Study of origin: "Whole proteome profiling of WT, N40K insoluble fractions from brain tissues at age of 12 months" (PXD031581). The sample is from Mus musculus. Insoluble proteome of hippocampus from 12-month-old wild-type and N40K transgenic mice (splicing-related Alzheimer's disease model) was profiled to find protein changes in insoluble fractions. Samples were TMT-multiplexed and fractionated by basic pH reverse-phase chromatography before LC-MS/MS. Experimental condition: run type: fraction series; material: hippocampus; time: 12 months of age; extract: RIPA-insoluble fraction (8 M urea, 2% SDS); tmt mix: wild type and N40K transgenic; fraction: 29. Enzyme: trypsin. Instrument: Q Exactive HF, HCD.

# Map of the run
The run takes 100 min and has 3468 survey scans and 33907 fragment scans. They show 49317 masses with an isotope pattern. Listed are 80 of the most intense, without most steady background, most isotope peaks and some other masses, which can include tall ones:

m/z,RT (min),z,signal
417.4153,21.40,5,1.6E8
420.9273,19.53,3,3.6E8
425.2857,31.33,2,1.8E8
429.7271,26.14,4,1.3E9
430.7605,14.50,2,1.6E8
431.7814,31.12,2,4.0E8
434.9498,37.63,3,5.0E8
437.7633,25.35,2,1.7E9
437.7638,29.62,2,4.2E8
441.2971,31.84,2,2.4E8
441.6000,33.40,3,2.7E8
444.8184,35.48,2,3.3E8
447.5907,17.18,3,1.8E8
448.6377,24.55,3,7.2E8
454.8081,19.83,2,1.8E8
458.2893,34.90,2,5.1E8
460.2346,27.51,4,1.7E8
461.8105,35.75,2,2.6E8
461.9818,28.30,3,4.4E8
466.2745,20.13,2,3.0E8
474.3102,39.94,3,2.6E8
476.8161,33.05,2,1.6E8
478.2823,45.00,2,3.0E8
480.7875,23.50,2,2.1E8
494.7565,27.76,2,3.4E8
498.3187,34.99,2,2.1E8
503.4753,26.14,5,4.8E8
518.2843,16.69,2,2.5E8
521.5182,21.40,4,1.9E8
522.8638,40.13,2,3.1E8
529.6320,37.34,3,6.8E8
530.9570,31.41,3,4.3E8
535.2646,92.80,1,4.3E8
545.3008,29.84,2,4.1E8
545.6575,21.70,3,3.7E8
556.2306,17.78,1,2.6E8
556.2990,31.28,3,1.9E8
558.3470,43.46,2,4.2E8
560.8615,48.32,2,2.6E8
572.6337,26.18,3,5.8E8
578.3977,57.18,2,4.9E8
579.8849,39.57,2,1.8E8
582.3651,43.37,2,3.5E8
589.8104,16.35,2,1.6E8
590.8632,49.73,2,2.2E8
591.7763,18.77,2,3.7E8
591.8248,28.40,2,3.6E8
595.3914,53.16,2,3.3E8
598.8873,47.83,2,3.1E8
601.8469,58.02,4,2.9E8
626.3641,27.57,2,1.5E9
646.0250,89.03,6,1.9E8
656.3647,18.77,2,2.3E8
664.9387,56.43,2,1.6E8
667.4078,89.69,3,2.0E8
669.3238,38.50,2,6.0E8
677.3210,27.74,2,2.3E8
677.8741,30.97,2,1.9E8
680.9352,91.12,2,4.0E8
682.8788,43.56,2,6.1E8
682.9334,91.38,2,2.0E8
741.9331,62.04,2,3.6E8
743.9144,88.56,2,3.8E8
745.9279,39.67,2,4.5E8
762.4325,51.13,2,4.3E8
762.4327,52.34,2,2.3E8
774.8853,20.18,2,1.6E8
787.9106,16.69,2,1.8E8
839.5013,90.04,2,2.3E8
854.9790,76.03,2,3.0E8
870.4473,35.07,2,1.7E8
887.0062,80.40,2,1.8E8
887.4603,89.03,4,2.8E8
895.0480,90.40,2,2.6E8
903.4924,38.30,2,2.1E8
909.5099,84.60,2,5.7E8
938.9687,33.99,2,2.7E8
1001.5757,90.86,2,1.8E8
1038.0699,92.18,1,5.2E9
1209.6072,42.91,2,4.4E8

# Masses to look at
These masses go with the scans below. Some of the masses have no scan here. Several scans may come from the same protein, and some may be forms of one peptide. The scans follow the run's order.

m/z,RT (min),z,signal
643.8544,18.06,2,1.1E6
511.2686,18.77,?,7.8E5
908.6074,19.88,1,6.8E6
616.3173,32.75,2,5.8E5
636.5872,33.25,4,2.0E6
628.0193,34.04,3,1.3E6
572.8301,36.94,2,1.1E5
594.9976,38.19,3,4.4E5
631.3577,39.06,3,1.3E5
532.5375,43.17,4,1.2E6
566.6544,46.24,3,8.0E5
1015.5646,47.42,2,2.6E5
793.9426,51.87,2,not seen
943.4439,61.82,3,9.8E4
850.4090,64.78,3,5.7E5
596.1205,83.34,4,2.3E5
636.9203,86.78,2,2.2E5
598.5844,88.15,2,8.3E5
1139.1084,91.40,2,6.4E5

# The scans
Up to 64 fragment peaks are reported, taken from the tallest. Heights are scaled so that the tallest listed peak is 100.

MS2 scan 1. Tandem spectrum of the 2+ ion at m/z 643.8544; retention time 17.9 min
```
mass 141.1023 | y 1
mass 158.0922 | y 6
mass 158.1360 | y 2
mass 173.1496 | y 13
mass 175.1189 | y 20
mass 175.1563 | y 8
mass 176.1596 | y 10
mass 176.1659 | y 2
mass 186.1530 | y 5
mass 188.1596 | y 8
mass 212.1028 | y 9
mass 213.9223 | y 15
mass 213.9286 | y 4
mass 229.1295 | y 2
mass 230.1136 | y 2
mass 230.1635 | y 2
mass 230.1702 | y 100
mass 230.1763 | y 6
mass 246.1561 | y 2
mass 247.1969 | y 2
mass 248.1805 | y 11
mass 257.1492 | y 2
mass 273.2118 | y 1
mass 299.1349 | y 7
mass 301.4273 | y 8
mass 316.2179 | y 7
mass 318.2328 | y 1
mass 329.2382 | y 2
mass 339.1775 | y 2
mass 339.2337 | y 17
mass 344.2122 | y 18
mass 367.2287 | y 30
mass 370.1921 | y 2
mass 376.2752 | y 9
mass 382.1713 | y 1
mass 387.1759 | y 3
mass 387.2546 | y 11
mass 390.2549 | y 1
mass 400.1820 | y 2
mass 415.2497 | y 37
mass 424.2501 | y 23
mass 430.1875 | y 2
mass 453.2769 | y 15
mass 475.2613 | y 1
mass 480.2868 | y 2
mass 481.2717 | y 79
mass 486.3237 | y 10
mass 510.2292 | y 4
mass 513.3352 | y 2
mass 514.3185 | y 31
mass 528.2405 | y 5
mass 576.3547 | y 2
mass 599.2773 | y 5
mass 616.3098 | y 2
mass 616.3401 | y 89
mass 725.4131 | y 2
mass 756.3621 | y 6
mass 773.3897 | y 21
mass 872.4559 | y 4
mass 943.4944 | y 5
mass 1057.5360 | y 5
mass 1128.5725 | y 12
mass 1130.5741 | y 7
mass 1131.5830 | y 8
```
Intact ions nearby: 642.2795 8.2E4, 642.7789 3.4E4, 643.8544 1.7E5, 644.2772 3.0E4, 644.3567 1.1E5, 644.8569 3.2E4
Putative IDs:
#1 (tmt)-NAVPNSTQAR | 0.99
Source protein: Interferon-stimulated 20 kDa exonuclease-like 2 (Isg20l2, Q3U1G5)
Annotation: 230.1702 is whole tag, 415.2497 is b2, 514.3185 is b3, 773.3897 is y7, 175.1189 is y1, 344.2122 is b1, 387.2546 is a2, 486.3237 is a3, 299.1349 is int. PNS, 316.2179 is a1, 158.0922 is y1-NH3, 756.3621 is y7-NH3, 599.2773 is int. PNSTQA, 943.4944 is y9, 528.2405 is int. PNSTQ, 872.4559 is y8, 725.4131 is b5, 246.1561 is y2, 229.1295 is y2-NH3, 400.1820 is int. PNST, 475.2613 is y4

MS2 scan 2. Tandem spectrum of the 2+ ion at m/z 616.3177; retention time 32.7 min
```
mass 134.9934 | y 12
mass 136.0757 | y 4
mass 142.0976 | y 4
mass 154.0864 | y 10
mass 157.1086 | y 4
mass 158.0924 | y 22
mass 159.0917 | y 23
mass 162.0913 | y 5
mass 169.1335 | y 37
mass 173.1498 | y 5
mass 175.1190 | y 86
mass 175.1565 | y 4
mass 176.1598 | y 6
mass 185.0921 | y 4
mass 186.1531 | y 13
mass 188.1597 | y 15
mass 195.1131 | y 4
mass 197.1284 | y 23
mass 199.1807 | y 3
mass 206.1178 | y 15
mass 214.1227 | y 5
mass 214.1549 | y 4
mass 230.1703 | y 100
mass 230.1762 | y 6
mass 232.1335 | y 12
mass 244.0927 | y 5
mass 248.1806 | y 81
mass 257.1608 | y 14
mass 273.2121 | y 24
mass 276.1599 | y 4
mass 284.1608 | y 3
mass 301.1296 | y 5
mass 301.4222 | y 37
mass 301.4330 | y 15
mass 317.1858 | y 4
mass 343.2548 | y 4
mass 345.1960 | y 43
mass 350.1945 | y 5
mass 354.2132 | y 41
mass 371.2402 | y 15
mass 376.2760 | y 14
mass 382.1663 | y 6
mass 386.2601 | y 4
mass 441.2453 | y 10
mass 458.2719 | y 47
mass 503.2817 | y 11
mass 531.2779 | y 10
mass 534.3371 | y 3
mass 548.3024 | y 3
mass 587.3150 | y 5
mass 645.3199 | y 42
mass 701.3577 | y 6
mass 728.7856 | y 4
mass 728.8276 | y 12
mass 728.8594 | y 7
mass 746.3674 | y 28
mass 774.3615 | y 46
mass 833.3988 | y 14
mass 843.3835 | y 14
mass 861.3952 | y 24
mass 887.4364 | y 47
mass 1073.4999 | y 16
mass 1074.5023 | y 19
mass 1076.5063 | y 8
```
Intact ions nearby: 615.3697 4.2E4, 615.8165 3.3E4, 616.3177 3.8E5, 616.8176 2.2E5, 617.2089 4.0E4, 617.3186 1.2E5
Putative IDs:
#1 (tmt)-DWNESPVR | 0.99
Source protein: Unconventional myosin-IXa (Myo9a, Q8C170)
Annotation: 230.1703 is whole tag, 175.1190 is y1, 458.2719 is y4, 887.4364 is y7, 774.3615 is b4, 345.1960 is b1, 645.3199 is b3, 354.2132 is y3-NH3, 169.1335 is int. PV-CO, 746.3674 is a4, 861.3952 is b5, 197.1284 is int. PV, 159.0917 is immonium W, 158.0924 is y1-NH3, 371.2402 is y3, 843.3835 is b5-H2O, 257.1608 is y2-NH3, 833.3988 is a5, 503.2817 is a2, 531.2779 is b2, 441.2453 is y4-NH3, 701.3577 is y6, 587.3150 is y5, 244.0927 is int. NE, 301.1296 is int. WN, 185.0921 is int. SP, 157.1086 is y1-H2O, 284.1608 is int. SPV

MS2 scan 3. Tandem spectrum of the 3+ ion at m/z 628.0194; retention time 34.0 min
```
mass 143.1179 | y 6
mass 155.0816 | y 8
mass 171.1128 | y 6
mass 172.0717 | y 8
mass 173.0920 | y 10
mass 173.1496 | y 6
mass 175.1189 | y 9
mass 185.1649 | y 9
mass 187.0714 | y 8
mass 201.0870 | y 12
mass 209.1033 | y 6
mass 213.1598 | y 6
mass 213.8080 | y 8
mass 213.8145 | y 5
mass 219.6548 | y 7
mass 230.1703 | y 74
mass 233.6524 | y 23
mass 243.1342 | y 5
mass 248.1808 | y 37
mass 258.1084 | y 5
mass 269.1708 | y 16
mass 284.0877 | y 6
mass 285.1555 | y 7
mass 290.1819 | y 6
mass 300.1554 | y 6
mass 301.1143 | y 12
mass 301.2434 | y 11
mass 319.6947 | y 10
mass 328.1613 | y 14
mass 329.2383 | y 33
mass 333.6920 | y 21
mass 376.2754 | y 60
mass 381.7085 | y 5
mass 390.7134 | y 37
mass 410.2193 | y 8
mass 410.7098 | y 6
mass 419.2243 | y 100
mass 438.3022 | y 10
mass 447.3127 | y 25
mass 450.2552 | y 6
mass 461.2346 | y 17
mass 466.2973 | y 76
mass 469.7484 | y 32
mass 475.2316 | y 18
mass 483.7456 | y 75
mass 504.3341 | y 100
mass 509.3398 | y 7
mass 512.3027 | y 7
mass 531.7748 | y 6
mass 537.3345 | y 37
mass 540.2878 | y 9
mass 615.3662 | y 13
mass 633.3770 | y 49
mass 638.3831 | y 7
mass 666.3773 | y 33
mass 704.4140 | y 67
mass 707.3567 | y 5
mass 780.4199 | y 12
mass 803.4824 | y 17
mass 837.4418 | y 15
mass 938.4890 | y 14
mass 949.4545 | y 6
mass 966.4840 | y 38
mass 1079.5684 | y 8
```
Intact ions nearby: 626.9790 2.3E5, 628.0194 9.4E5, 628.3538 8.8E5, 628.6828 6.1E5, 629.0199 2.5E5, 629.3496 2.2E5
Putative IDs:
#1 (tmt)-VHAENGELVAEGAK(tmt) | 0.99
Source protein: Dihydropyrimidinase-related protein 5 (Dpysl5, Q9EQF6)
Annotation: 504.3341 is y3, 419.2243 is b6 2+, 466.2973 is b2, 483.7456 is b7 2+, 230.1703 is whole tag, 704.4140 is y5, 376.2754 is y1, 633.3770 is y4, 966.4840 is b7, 537.3345 is b3, 390.7134 is b5 2+, 329.2383 is b1, 666.3773 is b4, 447.3127 is y2, 233.6524 is b2 2+, 333.6920 is b4 2+, 475.2316 is b7-NH3 2+, 803.4824 is y6, 269.1708 is b3 2+, 837.4418 is b6, 938.4890 is a7, 615.3662 is y4-H2O, 301.1143 is int. ENG, 201.0870 is int. AE, 780.4199 is b5, 301.2434 is a1, 173.0920 is int. AE-CO, 438.3022 is a2, 540.2878 is b8 2+, 185.1649 is int. LV-CO, 1079.5684 is b8, 187.0714 is int. GE, 410.2193 is b6-H2O 2+, 172.0717 is int. NG, 509.3398 is a3, 638.3831 is a4, 410.7098 is b6-NH3 2+, 143.1179 is int. VA-CO, 209.1033 is int. HA, 300.1554 is int. GEL, 531.7748 is b8-NH3 2+, 949.4545 is b7-NH3, 213.1598 is int. LV, 171.1128 is int. VA, 243.1342 is int. EL, 381.7085 is b5-H2O 2+, 258.1084 is int. AEG

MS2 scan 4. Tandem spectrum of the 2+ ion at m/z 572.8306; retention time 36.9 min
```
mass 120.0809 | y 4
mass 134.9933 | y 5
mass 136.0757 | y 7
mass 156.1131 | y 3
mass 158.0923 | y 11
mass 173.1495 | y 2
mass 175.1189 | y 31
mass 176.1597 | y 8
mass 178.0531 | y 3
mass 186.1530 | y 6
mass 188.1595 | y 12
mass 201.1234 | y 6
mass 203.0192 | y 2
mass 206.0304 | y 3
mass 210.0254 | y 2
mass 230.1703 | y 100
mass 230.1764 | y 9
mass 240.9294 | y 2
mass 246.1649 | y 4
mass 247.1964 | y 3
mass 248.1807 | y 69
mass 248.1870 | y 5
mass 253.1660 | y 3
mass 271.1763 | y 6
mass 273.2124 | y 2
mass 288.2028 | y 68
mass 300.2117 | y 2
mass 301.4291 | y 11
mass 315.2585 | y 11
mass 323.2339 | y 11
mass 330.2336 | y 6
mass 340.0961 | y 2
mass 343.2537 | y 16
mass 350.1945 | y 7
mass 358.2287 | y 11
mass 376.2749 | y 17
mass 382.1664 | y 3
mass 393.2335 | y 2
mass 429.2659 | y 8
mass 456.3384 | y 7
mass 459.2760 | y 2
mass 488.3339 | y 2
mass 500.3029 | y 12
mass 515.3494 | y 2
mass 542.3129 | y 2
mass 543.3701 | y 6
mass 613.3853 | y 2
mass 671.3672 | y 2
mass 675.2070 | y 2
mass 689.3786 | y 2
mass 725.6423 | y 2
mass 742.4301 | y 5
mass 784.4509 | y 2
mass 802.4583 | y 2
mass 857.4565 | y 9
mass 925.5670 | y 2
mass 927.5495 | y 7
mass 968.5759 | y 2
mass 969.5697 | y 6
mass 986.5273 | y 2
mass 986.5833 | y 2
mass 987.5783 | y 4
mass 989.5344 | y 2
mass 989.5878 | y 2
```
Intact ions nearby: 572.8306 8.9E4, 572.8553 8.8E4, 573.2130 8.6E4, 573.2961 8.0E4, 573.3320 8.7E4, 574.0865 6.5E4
Putative IDs:
#1 (tmt)-QAALEDLR | 0.99
Source protein: Family with sequence similarity 184, member A (Fam184a, E9PW83)
Annotation: 230.1703 is whole tag, 288.2028 is y2, 175.1189 is y1, 500.3029 is b3, 358.2287 is b1, 158.0923 is y1-NH3, 857.4565 is b6, 429.2659 is b2, 271.1763 is y2-NH3, 330.2336 is a1, 742.4301 is b5, 613.3853 is b4

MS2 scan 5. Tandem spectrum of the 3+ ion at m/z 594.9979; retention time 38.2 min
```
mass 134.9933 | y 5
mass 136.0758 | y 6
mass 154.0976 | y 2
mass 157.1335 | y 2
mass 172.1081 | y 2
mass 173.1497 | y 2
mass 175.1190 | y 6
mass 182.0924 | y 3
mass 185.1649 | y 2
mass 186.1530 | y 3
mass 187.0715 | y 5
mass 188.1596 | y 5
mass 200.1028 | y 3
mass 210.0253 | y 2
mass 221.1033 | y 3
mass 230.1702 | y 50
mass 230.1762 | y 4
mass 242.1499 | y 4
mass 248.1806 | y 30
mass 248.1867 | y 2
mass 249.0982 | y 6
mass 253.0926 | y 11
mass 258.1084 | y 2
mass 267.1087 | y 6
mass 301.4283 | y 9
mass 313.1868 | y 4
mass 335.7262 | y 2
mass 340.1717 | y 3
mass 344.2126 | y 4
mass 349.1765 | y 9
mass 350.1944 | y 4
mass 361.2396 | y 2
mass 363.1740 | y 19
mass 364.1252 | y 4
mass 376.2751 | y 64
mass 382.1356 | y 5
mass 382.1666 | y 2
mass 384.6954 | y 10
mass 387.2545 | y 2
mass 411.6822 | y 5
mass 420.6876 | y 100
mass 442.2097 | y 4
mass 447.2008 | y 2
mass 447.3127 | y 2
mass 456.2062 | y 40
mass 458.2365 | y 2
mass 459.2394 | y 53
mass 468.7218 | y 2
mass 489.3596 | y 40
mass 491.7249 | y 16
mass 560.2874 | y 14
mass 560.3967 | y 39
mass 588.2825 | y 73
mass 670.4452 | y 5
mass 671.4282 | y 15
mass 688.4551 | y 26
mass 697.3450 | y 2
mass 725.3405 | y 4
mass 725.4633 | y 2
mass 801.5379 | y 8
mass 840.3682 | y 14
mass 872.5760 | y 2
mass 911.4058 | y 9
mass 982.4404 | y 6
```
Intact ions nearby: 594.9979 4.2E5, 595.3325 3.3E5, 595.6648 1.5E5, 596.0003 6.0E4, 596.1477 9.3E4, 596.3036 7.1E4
Putative IDs:
#1 (tmt)-NDEHDAAIQALK(tmt) | 0.99
Source protein: Family with sequence similarity 184, member A (Fam184a, E9PW83)
Annotation: 420.6876 is b5 2+, 588.2825 is b3, 376.2751 is y1, 459.2394 is b2, 230.1702 is whole tag, 489.3596 is y2, 456.2062 is b6 2+, 560.3967 is y3, 688.4551 is y4, 363.1740 is b4 2+, 491.7249 is b7 2+, 671.4282 is y4-NH3, 840.3682 is b5, 560.2874 is a3, 253.0926 is int. HD, 911.4058 is b6, 801.5379 is y5, 267.1087 is int. EH, 982.4404 is b7, 249.0982 is int. EH-H2O, 187.0715 is int. DA, 411.6822 is b5-H2O 2+, 382.1356 is int. DEH, 670.4452 is y4-H2O, 344.2126 is b1, 313.1868 is int. AIQ, 725.3405 is b4, 242.1499 is int. IQ, 442.2097 is b2-NH3, 364.1252 is int. DEH-H2O, 200.1028 is int. QA, 697.3450 is a4, 172.1081 is int. QA-CO, 447.2008 is b6-H2O 2+, 258.1084 is int. DAA, 872.5760 is y6

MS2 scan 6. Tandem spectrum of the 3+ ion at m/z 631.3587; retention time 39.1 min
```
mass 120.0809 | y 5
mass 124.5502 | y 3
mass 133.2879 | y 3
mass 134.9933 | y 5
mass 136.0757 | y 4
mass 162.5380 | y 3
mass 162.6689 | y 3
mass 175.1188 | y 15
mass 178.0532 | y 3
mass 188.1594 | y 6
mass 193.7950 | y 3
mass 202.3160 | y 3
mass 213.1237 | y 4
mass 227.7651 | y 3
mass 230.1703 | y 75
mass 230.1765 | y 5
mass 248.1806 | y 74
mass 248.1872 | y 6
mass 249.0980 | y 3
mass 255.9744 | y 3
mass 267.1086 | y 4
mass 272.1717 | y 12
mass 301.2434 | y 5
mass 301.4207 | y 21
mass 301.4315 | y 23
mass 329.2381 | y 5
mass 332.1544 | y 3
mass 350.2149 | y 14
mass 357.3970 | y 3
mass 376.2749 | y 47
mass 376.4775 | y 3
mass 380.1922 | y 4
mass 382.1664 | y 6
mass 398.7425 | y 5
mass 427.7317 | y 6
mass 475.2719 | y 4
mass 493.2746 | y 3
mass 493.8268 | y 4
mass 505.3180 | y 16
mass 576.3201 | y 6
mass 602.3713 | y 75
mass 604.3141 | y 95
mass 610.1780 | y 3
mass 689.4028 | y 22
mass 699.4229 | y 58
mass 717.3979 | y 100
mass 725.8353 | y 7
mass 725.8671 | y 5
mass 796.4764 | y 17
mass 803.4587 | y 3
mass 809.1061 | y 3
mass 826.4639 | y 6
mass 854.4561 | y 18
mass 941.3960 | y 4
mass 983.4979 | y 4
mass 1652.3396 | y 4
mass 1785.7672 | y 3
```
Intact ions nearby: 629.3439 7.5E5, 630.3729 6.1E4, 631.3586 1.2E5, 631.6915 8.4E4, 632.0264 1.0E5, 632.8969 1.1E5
Putative IDs:
#1 (tmt)-GTSEIHELPPPEK(tmt) | 0.99
Source protein: E3 ubiquitin-protein ligase RNF25 (Rnf25, Q9QZR0)
Annotation: 717.3979 is b5, 604.3141 is b4, 230.1703 is whole tag, 602.3713 is y3, 699.4229 is y4, 376.2749 is y1, 689.4028 is a5, 854.4561 is b6, 796.4764 is y5, 505.3180 is y2, 350.2149 is y4 2+, 576.3201 is a4, 826.4639 is a6, 427.7317 is b6 2+, 398.7425 is y5 2+, 983.4979 is b7, 475.2719 is b3, 380.1922 is int. EIH, 267.1086 is int. HE, 249.0980 is int. HE-H2O, 493.2746 is int. IHEL

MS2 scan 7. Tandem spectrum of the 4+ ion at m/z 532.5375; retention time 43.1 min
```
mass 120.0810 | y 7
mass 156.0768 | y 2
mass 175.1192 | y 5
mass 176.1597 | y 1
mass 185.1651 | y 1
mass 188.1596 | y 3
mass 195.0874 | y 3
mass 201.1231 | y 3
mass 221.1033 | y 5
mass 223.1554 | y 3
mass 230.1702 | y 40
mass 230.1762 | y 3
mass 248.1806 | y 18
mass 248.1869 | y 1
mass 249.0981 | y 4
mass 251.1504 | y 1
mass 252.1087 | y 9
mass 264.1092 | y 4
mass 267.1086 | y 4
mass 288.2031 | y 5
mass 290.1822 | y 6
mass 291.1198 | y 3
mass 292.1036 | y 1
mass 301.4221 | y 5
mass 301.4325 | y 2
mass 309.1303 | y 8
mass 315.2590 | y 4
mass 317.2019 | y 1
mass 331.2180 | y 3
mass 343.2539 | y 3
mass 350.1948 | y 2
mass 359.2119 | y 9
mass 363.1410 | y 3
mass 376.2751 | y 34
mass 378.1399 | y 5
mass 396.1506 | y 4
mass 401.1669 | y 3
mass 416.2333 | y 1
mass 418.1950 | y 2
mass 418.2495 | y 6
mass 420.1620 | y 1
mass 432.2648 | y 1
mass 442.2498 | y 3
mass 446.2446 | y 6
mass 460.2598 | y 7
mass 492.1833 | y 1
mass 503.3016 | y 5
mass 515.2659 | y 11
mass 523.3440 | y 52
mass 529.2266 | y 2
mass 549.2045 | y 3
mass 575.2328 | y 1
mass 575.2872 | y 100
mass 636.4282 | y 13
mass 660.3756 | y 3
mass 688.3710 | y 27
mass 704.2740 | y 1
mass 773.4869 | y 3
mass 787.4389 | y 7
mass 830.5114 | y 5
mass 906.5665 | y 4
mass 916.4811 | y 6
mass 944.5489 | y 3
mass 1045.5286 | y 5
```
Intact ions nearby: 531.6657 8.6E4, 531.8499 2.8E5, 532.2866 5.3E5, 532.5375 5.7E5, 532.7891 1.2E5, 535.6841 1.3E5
Putative IDs:
#1 (tmt)-ETDLVEEHNGHIFK(tmt) with an M+1 precursor | 0.95
Source protein: Unconventional myosin-IXa (Myo9a, Q8C170)
Annotation: 575.2872 is b3, 523.3440 is y2, 230.1702 is whole tag, 376.2751 is y1, 688.3710 is b4, 636.4282 is y3, 359.2119 is b1, 252.1087 is int. HN, 309.1303 is int. HNG, 460.2598 is b2, 120.0810 is immonium F, 787.4389 is b5, 916.4811 is b6, 378.1399 is int. EEH-H2O, 1045.5286 is b7, 830.5114 is y5, 267.1086 is int. EH, 396.1506 is int. EEH, 249.0981 is int. EH-H2O, 331.2180 is a1, 223.1554 is int. HI-CO, 442.2498 is b2-H2O, 195.0874 is int. GH, 944.5489 is y6, 660.3756 is a4, 773.4869 is y4, 432.2648 is a2, 251.1504 is int. HI

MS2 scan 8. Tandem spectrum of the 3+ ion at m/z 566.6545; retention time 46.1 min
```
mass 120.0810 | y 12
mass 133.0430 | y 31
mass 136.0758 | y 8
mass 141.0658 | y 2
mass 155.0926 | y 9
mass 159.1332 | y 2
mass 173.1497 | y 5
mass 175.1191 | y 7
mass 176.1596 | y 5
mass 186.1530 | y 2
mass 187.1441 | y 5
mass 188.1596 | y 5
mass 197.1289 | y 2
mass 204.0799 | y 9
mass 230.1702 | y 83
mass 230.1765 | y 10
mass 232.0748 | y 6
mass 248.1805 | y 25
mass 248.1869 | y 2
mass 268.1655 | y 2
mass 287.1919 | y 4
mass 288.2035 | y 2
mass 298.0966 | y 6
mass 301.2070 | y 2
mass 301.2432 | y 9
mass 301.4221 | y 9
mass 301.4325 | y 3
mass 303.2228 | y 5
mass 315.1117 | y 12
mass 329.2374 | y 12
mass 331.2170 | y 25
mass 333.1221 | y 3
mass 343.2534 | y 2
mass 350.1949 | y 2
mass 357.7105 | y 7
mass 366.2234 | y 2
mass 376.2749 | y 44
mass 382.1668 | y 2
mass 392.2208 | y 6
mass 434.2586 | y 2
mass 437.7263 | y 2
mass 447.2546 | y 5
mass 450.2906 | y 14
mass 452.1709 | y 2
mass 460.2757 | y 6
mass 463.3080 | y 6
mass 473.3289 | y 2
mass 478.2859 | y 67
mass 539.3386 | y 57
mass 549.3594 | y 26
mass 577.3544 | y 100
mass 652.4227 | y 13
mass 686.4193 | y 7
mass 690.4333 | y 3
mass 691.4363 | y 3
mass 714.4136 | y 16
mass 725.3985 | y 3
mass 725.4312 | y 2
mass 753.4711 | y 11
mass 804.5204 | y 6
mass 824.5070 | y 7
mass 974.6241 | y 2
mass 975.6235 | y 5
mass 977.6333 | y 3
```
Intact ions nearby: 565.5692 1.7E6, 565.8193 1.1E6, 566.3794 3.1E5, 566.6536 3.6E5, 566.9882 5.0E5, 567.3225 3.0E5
Putative IDs:
#1 (tmt)-TFVHC(cam)ATIYK(tmt) | 0.99
Source protein: Mitochondrial Rho GTPase 2 (Rhot2, Q8JZN7)
Annotation: 577.3544 is b3, 230.1702 is whole tag, 478.2859 is b2, 539.3386 is y2, 376.2749 is y1, 133.0430 is immonium C(cam), 549.3594 is a3, 331.2170 is b1, 714.4136 is b4, 450.2906 is a2, 652.4227 is y3, 120.0810 is immonium F, 315.1117 is int. C(cam)AT-H2O, 753.4711 is y4, 204.0799 is int. C(cam)A-CO, 136.0758 is immonium Y, 357.7105 is b4 2+, 686.4193 is a4, 824.5070 is y5, 460.2757 is b2-H2O, 298.0966 is int. HC(cam), 232.0748 is int. C(cam)A, 303.2228 is a1, 333.1221 is int. C(cam)AT, 437.7263 is b5 2+

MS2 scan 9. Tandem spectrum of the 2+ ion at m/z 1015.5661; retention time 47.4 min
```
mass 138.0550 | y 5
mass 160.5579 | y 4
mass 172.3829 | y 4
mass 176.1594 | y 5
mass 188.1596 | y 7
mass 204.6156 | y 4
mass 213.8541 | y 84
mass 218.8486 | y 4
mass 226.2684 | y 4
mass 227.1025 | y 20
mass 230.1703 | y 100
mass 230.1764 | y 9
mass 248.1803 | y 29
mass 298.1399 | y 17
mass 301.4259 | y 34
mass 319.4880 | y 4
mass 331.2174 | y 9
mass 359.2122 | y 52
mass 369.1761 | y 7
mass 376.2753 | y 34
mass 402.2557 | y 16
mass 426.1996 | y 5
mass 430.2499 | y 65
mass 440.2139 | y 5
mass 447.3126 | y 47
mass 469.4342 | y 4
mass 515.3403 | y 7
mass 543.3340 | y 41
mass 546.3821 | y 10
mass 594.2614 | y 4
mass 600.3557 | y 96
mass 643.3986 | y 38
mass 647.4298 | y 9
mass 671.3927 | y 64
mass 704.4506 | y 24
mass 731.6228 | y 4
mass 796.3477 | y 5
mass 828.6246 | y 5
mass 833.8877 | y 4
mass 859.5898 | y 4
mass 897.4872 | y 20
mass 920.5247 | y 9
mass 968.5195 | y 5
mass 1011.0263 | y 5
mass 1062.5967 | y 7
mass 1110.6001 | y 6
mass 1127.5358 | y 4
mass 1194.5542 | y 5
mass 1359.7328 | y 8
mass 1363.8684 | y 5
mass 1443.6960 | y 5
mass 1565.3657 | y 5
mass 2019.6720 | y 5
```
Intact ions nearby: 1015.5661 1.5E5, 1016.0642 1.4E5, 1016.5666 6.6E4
Putative IDs:
#1 (tmt)-EALGAPEAAASEGTVAK(tmt) | 0.99
Source protein: Small subunit processome component 20 homolog (Utp20, Q5XG71)
Annotation: 230.1703 is whole tag, 600.3557 is b4, 430.2499 is b2, 671.3927 is b5, 359.2122 is b1, 447.3126 is y2, 543.3340 is b3, 643.3986 is a5, 376.2753 is y1, 704.4506 is y5, 227.1025 is int. PE, 897.4872 is b7, 298.1399 is int. APE, 402.2557 is a2, 546.3821 is y3, 647.4298 is y4, 331.2174 is a1, 920.5247 is y7, 1359.7328 is y12, 1062.5967 is y9, 369.1761 is int. APEA, 515.3403 is a3, 1110.6001 is b10, 440.2139 is int. PEAAA, 968.5195 is b8

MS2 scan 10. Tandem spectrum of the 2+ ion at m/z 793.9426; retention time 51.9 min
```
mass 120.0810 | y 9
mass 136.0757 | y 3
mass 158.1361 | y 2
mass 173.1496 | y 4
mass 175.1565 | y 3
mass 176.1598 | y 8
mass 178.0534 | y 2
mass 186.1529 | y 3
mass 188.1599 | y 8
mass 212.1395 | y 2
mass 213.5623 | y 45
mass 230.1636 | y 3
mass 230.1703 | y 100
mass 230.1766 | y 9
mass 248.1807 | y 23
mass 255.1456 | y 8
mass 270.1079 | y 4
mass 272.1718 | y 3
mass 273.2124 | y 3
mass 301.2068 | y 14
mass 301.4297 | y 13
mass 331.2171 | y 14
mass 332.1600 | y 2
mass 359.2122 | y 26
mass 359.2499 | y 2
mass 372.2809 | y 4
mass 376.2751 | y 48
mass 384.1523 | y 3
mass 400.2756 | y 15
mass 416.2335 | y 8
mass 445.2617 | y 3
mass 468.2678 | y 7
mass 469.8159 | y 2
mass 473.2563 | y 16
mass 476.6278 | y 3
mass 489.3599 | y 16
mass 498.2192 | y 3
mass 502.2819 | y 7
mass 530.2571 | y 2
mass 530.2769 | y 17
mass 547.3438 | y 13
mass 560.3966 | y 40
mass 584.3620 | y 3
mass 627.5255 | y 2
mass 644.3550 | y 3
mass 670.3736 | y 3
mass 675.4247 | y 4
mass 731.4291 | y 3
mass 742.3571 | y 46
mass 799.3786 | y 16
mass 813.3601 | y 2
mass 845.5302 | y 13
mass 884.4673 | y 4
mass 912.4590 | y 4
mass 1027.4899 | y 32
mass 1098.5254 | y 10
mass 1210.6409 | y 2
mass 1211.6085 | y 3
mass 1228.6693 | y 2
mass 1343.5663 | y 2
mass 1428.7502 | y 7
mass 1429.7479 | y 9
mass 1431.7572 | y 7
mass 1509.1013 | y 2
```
Putative IDs:
#1 (tmt)-EGGGPDGLDALK(tmt) | 0.99
Source protein: PiggyBac transposable element-derived protein 5 (Pgbd5, D3YZI9)
Annotation: 230.1703 is whole tag, 376.2751 is y1, 742.3571 is b6, 560.3966 is y3, 1027.4899 is b9, 359.2122 is b1, 530.2769 is b4, 799.3786 is b7, 473.2563 is b3, 489.3599 is y2, 331.2171 is a1, 845.5302 is y6, 1098.5254 is b10, 416.2335 is b2, 502.2819 is a4, 912.4590 is b8, 884.4673 is a8, 675.4247 is y4, 270.1079 is int. GPD, 445.2617 is a3, 1211.6085 is b11, 498.2192 is int. PDGLD, 1228.6693 is y11, 359.2499 is y1-NH3

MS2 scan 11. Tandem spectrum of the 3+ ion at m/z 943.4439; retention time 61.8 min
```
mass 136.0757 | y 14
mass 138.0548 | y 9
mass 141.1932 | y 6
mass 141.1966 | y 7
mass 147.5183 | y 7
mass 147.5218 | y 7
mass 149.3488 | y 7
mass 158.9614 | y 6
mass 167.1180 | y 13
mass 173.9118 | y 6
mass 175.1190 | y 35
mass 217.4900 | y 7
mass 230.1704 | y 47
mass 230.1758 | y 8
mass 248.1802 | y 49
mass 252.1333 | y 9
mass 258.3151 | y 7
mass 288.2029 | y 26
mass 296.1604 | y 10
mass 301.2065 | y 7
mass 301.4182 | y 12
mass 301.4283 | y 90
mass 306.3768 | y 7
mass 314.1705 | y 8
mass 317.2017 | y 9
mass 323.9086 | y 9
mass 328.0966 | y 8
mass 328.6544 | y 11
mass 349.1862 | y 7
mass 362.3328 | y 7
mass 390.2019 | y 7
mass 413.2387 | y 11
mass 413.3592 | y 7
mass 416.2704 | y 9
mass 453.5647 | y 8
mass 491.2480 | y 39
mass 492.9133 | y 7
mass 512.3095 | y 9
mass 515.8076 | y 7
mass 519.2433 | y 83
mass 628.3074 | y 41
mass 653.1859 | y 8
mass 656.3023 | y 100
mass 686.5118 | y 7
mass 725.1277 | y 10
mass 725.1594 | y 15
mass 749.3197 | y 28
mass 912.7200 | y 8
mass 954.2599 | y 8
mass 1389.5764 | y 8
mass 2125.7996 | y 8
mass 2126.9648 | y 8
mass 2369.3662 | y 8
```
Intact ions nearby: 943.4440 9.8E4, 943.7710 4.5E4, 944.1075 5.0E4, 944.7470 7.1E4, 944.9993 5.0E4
Putative IDs: no confident match

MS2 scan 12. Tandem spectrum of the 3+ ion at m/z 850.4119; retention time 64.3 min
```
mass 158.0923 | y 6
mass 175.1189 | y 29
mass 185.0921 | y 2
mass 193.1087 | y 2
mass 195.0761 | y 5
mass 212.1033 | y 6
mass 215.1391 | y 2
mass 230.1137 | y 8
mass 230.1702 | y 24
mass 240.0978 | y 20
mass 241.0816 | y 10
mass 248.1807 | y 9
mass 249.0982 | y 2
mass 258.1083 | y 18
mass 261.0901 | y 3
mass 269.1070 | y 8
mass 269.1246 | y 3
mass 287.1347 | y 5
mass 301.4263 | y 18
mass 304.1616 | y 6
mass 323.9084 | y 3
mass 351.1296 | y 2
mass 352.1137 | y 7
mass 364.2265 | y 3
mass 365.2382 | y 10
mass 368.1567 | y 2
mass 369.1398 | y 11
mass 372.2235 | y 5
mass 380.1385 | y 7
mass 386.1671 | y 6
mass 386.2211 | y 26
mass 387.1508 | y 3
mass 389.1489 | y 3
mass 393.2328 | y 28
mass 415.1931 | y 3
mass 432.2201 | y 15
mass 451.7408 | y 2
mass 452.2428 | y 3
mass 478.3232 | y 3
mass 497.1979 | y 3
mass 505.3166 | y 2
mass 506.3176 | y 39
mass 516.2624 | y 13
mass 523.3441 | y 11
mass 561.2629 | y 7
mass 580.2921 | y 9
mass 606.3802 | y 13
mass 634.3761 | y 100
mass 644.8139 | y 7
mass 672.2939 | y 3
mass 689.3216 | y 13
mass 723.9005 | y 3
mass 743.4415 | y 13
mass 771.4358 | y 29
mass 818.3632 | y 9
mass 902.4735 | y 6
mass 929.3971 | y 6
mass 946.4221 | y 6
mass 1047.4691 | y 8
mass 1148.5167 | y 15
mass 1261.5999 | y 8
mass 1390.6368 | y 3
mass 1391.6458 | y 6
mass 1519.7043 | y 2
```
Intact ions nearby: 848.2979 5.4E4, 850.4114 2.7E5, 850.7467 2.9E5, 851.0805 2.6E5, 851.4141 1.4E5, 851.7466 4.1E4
Putative IDs:
#1 (tmt)-YIQHMEQELTTQEQEQER | 0.99
Source protein: E3 ubiquitin-protein ligase RNF25 (Rnf25, Q9QZR0)
Annotation: 634.3761 is b3, 506.3176 is b2, 175.1189 is y1, 771.4358 is b4, 393.2328 is b1, 386.2211 is b4 2+, 230.1702 is whole tag, 240.0978 is int. EQ-H2O, 258.1083 is int. EQ, 1148.5167 is y9, 432.2201 is y3, 516.2624 is b6 2+, 689.3216 is y5, 606.3802 is a3, 743.4415 is a4, 369.1398 is int. EQE-H2O, 365.2382 is a1, 818.3632 is y6, 580.2921 is b7 2+, 1261.5999 is y10, 1047.4691 is y8, 230.1137 is int. TQ, 269.1070 is int. HM, 561.2629 is y4, 644.8139 is b8 2+, 212.1033 is int. TQ-H2O, 929.3971 is y7-NH3, 304.1616 is y2, 386.1671 is int. QEQ, 946.4221 is y7, 902.4735 is b5, 158.0923 is y1-NH3, 287.1347 is y2-NH3, 478.3232 is a2, 389.1489 is int. MEQ, 387.1508 is int. EQE, 415.1931 is y3-NH3, 672.2939 is y5-NH3, 261.0901 is int. ME, 1390.6368 is y11, 215.1391 is int. LT, 451.7408 is b5 2+, 368.1567 is int. QEQ-H2O

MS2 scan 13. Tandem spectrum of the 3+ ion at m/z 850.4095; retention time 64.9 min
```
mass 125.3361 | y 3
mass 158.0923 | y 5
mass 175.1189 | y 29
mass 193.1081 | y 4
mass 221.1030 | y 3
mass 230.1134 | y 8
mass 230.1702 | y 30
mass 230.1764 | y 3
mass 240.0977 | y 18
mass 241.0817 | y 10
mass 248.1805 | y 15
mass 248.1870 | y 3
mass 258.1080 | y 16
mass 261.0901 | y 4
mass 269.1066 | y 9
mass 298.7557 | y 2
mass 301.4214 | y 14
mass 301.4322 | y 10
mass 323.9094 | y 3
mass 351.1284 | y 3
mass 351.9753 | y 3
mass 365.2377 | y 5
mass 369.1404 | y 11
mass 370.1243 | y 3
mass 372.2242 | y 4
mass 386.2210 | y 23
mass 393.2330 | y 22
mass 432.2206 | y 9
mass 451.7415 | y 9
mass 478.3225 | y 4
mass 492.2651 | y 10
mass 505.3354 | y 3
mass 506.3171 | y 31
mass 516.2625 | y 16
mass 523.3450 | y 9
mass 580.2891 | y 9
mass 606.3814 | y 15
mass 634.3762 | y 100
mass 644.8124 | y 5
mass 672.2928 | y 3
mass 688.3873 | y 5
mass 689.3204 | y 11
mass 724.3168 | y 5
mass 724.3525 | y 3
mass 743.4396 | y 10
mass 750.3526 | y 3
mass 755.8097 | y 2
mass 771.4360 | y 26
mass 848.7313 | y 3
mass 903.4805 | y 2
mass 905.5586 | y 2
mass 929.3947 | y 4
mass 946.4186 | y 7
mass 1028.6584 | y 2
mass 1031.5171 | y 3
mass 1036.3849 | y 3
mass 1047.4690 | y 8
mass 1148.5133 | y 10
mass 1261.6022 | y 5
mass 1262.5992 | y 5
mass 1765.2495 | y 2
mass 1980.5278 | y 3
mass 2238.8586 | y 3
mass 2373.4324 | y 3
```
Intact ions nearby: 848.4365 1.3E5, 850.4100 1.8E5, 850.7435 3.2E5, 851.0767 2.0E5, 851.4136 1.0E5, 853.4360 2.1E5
The same precursor as scan 12. Recurring here: scan 12's b8 2+, y1, y3, y5, y7, y8, y9 and y10.
Putative IDs:
#1 (tmt)-YIQHMEQELTTQEQEQER | 0.99
Source protein: E3 ubiquitin-protein ligase RNF25 (Rnf25, Q9QZR0)
Annotation: 634.3762 is b3, 506.3171 is b2, 230.1702 is whole tag, 175.1189 is y1, 771.4360 is b4, 386.2210 is b4 2+, 393.2330 is b1, 240.0977 is int. EQ-H2O, 516.2625 is b6 2+, 258.1080 is int. EQ, 606.3814 is a3, 689.3204 is y5, 1148.5133 is y9, 743.4396 is a4, 432.2206 is y3, 451.7415 is b5 2+, 269.1066 is int. HM, 580.2891 is b7 2+, 230.1134 is int. TQ, 1047.4690 is y8, 946.4186 is y7, 1262.5992 is y10 M+1, 644.8124 is b8 2+, 365.2377 is a1, 158.0923 is y1-NH3, 1261.6022 is y10, 478.3225 is a2, 261.0901 is int. ME, 929.3947 is y7-NH3, 672.2928 is y5-NH3, 1031.5171 is b6

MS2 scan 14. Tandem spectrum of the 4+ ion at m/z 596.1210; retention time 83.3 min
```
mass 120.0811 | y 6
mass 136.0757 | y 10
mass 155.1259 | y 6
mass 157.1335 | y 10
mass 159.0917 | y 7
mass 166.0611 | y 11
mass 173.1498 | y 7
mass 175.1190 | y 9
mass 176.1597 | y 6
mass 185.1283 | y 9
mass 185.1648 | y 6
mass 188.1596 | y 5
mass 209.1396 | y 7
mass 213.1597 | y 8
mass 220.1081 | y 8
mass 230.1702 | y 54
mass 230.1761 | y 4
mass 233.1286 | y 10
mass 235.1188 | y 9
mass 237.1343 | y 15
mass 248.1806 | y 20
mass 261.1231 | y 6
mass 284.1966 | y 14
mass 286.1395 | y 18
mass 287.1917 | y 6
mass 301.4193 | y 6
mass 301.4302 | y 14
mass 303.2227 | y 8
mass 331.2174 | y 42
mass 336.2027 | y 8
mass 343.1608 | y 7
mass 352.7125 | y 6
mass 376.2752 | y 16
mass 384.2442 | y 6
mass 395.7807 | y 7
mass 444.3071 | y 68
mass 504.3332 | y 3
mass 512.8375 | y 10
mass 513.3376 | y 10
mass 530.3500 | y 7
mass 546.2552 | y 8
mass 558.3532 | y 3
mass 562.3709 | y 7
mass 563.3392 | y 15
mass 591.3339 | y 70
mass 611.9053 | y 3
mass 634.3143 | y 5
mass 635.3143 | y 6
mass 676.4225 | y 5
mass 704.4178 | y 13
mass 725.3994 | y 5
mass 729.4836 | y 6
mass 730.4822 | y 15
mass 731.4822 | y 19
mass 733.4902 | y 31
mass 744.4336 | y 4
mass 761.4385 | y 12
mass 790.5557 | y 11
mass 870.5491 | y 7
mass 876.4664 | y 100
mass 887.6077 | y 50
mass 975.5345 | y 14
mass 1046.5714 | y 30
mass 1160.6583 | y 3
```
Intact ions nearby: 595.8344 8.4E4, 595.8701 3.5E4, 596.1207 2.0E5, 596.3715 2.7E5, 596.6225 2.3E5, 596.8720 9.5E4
Putative IDs:
#1 (tmt)-TPYLGDVAIVVHPGK(tmt)K(tmt) | 0.99
Source protein: Dihydropyrimidinase-related protein 5 (Dpysl5, Q9EQF6)
Annotation: 876.4664 is b6, 591.3339 is b3, 444.3071 is y4 2+, 230.1702 is whole tag, 887.6077 is y4, 331.2174 is b1, 1046.5714 is b8, 286.1395 is int. LGD, 376.2752 is y1, 237.1343 is int. VH, 563.3392 is a3, 975.5345 is b7, 284.1966 is int. VAI, 704.4178 is b4, 761.4385 is b5, 790.5557 is y3, 136.0757 is immonium Y, 513.3376 is y5 2+ M+1, 157.1335 is int. AI-CO, 512.8375 is y5 2+, 233.1286 is int. PY-CO, 235.1188 is int. HP, 185.1283 is int. AI, 213.1597 is int. IV, 303.2227 is a1, 336.2027 is int. VVH, 546.2552 is int. PYLGD, 395.7807 is y3 2+, 209.1396 is int. VH-CO, 562.3709 is y6 2+, 343.1608 is int. GDVA, 261.1231 is int. PY, 185.1648 is int. IV-CO, 676.4225 is a4, 611.9053 is y7 2+

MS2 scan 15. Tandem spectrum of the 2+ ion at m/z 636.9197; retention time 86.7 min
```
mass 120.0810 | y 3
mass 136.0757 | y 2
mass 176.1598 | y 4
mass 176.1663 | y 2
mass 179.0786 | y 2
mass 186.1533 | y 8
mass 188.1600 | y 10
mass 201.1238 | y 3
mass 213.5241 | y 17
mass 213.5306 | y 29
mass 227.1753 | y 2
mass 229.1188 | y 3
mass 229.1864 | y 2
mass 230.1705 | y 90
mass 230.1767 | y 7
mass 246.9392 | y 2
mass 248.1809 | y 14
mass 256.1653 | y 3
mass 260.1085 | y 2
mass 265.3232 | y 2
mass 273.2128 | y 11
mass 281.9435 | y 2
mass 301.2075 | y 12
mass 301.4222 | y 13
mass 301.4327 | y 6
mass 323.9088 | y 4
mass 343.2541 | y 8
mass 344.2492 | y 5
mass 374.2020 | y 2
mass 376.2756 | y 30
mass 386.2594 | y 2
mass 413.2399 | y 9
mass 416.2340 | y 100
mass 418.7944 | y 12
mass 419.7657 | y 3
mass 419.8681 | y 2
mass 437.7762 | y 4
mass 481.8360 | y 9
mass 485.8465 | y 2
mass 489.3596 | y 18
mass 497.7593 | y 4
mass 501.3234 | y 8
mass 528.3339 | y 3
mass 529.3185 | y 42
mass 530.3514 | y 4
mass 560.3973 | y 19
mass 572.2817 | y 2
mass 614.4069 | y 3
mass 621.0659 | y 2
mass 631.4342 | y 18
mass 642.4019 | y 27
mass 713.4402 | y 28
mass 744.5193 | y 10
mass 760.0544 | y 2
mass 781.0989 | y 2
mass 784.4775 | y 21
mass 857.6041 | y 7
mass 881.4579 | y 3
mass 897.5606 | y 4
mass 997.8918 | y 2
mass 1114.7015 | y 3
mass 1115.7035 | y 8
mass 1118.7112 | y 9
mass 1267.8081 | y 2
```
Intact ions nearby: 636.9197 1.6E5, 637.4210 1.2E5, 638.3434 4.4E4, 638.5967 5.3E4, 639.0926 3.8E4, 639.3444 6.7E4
Putative IDs:
#1 (tmt)-ADIIAALK(tmt) | 0.99
Source protein: Protein O-mannosyl-transferase TMEM260 (Tmem260, Q8BMD6)
Annotation: 416.2340 is b2, 230.1705 is whole tag, 529.3185 is b3, 376.2756 is y1, 713.4402 is b5, 642.4019 is b4, 784.4775 is b6, 560.3973 is y3, 631.4342 is y4, 489.3596 is y2, 301.2075 is b1, 273.2128 is a1, 744.5193 is y5, 413.2399 is int. DIIA, 501.3234 is a3, 857.6041 is y6, 897.5606 is b7, 614.4069 is y4-NH3, 229.1188 is int. DI, 201.1238 is int. DI-CO, 256.1653 is int. IAA, 227.1753 is int. II

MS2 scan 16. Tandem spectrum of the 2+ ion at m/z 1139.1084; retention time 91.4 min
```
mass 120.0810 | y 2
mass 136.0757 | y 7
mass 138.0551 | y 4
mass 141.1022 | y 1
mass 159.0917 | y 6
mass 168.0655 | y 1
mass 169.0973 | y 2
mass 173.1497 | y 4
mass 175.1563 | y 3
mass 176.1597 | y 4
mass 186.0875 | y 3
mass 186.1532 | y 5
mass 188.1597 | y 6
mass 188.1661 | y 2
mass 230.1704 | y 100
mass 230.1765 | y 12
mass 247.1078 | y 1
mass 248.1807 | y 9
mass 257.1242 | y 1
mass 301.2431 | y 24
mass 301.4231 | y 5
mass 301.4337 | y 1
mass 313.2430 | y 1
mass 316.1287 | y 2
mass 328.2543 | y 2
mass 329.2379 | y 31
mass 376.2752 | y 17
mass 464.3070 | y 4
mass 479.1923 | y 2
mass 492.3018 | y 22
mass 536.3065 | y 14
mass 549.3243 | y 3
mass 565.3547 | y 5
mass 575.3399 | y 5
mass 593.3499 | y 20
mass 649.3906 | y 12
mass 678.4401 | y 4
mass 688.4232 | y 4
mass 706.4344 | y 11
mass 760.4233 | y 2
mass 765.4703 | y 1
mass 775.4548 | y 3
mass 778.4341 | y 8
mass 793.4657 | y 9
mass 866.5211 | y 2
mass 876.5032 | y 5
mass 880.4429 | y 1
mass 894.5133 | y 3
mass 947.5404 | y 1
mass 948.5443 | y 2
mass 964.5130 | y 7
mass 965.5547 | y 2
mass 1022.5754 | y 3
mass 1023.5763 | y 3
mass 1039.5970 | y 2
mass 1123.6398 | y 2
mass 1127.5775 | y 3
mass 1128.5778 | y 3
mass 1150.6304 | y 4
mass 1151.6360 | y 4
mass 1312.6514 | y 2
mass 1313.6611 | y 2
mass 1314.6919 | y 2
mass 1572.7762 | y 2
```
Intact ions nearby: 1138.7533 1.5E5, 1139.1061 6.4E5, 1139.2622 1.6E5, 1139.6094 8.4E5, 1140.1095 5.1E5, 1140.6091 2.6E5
Putative IDs:
#1 (tmt)-VYTLSTAGQYWELC(cam)K(tmt) | 0.99
Source protein: Tectonin beta-propeller repeat-containing protein 1 (Tecpr1, Q80VP0)
Annotation: 230.1704 is whole tag, 329.2379 is b1, 301.2431 is a1, 492.3018 is b2, 593.3499 is b3, 376.2752 is y1, 536.3065 is y2, 649.3906 is y3, 706.4344 is b4, 793.4657 is b5, 778.4341 is y4, 964.5130 is y5, 136.0757 is immonium Y, 159.0917 is immonium W, 565.3547 is a3, 876.5032 is b6-H2O, 575.3399 is b3-H2O, 464.3070 is a2, 1151.6360 is b9 M+1, 678.4401 is a4, 1150.6304 is b9, 688.4232 is b4-H2O, 894.5133 is b6, 1128.5778 is y6 M+1, 775.4548 is b5-H2O, 1023.5763 is b8 M+1, 1022.5754 is b8, 186.0875 is int. GQ, 1127.5775 is y6, 965.5547 is b7, 316.1287 is int. WE, 1313.6611 is y8 M+1, 760.4233 is y4-H2O, 479.1923 is int. YWE, 866.5211 is a6, 1312.6514 is y8, 765.4703 is a5, 257.1242 is int. AGQ, 947.5404 is b7-H2O

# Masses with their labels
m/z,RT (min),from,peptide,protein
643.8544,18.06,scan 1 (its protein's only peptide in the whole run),(tmt)-NAVPNSTQAR,Isg20l2 (rests on one peptide)
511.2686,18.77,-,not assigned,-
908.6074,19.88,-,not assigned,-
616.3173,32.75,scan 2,(tmt)-DWNESPVR,Myo9a
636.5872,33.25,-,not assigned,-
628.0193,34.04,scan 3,(tmt)-VHAENGELVAEGAK(tmt),Dpysl5
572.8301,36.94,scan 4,(tmt)-QAALEDLR,Fam184a
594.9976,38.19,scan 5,(tmt)-NDEHDAAIQALK(tmt),Fam184a
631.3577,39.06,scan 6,(tmt)-GTSEIHELPPPEK(tmt),Rnf25
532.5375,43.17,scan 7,(tmt)-ETDLVEEHNGHIFK(tmt) with an M+1 precursor,Myo9a
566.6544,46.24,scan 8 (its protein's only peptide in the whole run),(tmt)-TFVHC(cam)ATIYK(tmt),Rhot2 (rests on one peptide)
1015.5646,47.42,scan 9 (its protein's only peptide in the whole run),(tmt)-EALGAPEAAASEGTVAK(tmt),Utp20 (rests on one peptide)
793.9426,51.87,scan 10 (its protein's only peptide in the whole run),(tmt)-EGGGPDGLDALK(tmt),Pgbd5 (rests on one peptide)
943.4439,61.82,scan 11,not assigned,-
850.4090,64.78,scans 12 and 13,(tmt)-YIQHMEQELTTQEQEQER,Rnf25
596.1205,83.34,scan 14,(tmt)-TPYLGDVAIVVHPGK(tmt)K(tmt),Dpysl5
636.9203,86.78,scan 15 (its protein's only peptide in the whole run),(tmt)-ADIIAALK(tmt),Tmem260 (rests on one peptide)
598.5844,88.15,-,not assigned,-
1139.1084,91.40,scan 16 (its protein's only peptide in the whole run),(tmt)-VYTLSTAGQYWELC(cam)K(tmt),Tecpr1 (rests on one peptide)

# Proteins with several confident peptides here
- Scans 2 and 7: 2 peptides of Unconventional myosin-IXa (Myo9a, Q8C170). These scans cover residues 1946-1953 and 1992-2005 of its 2542 residues.
- Scans 3 and 14: 2 peptides of Dihydropyrimidinase-related protein 5 (Dpysl5, Q9EQF6). These scans cover residues 190-203 and 490-505 of its 564 residues.
- Scans 4 and 5: 2 peptides of Family with sequence similarity 184, member A (Fam184a, E9PW83). These scans cover residues 65-76 and 187-194 of its 1143 residues.
- Scans 6, 12 and 13: 2 peptides of E3 ubiquitin-protein ligase RNF25 (Rnf25, Q9QZR0). These scans cover residues 164-181 and 362-374 of its 456 residues.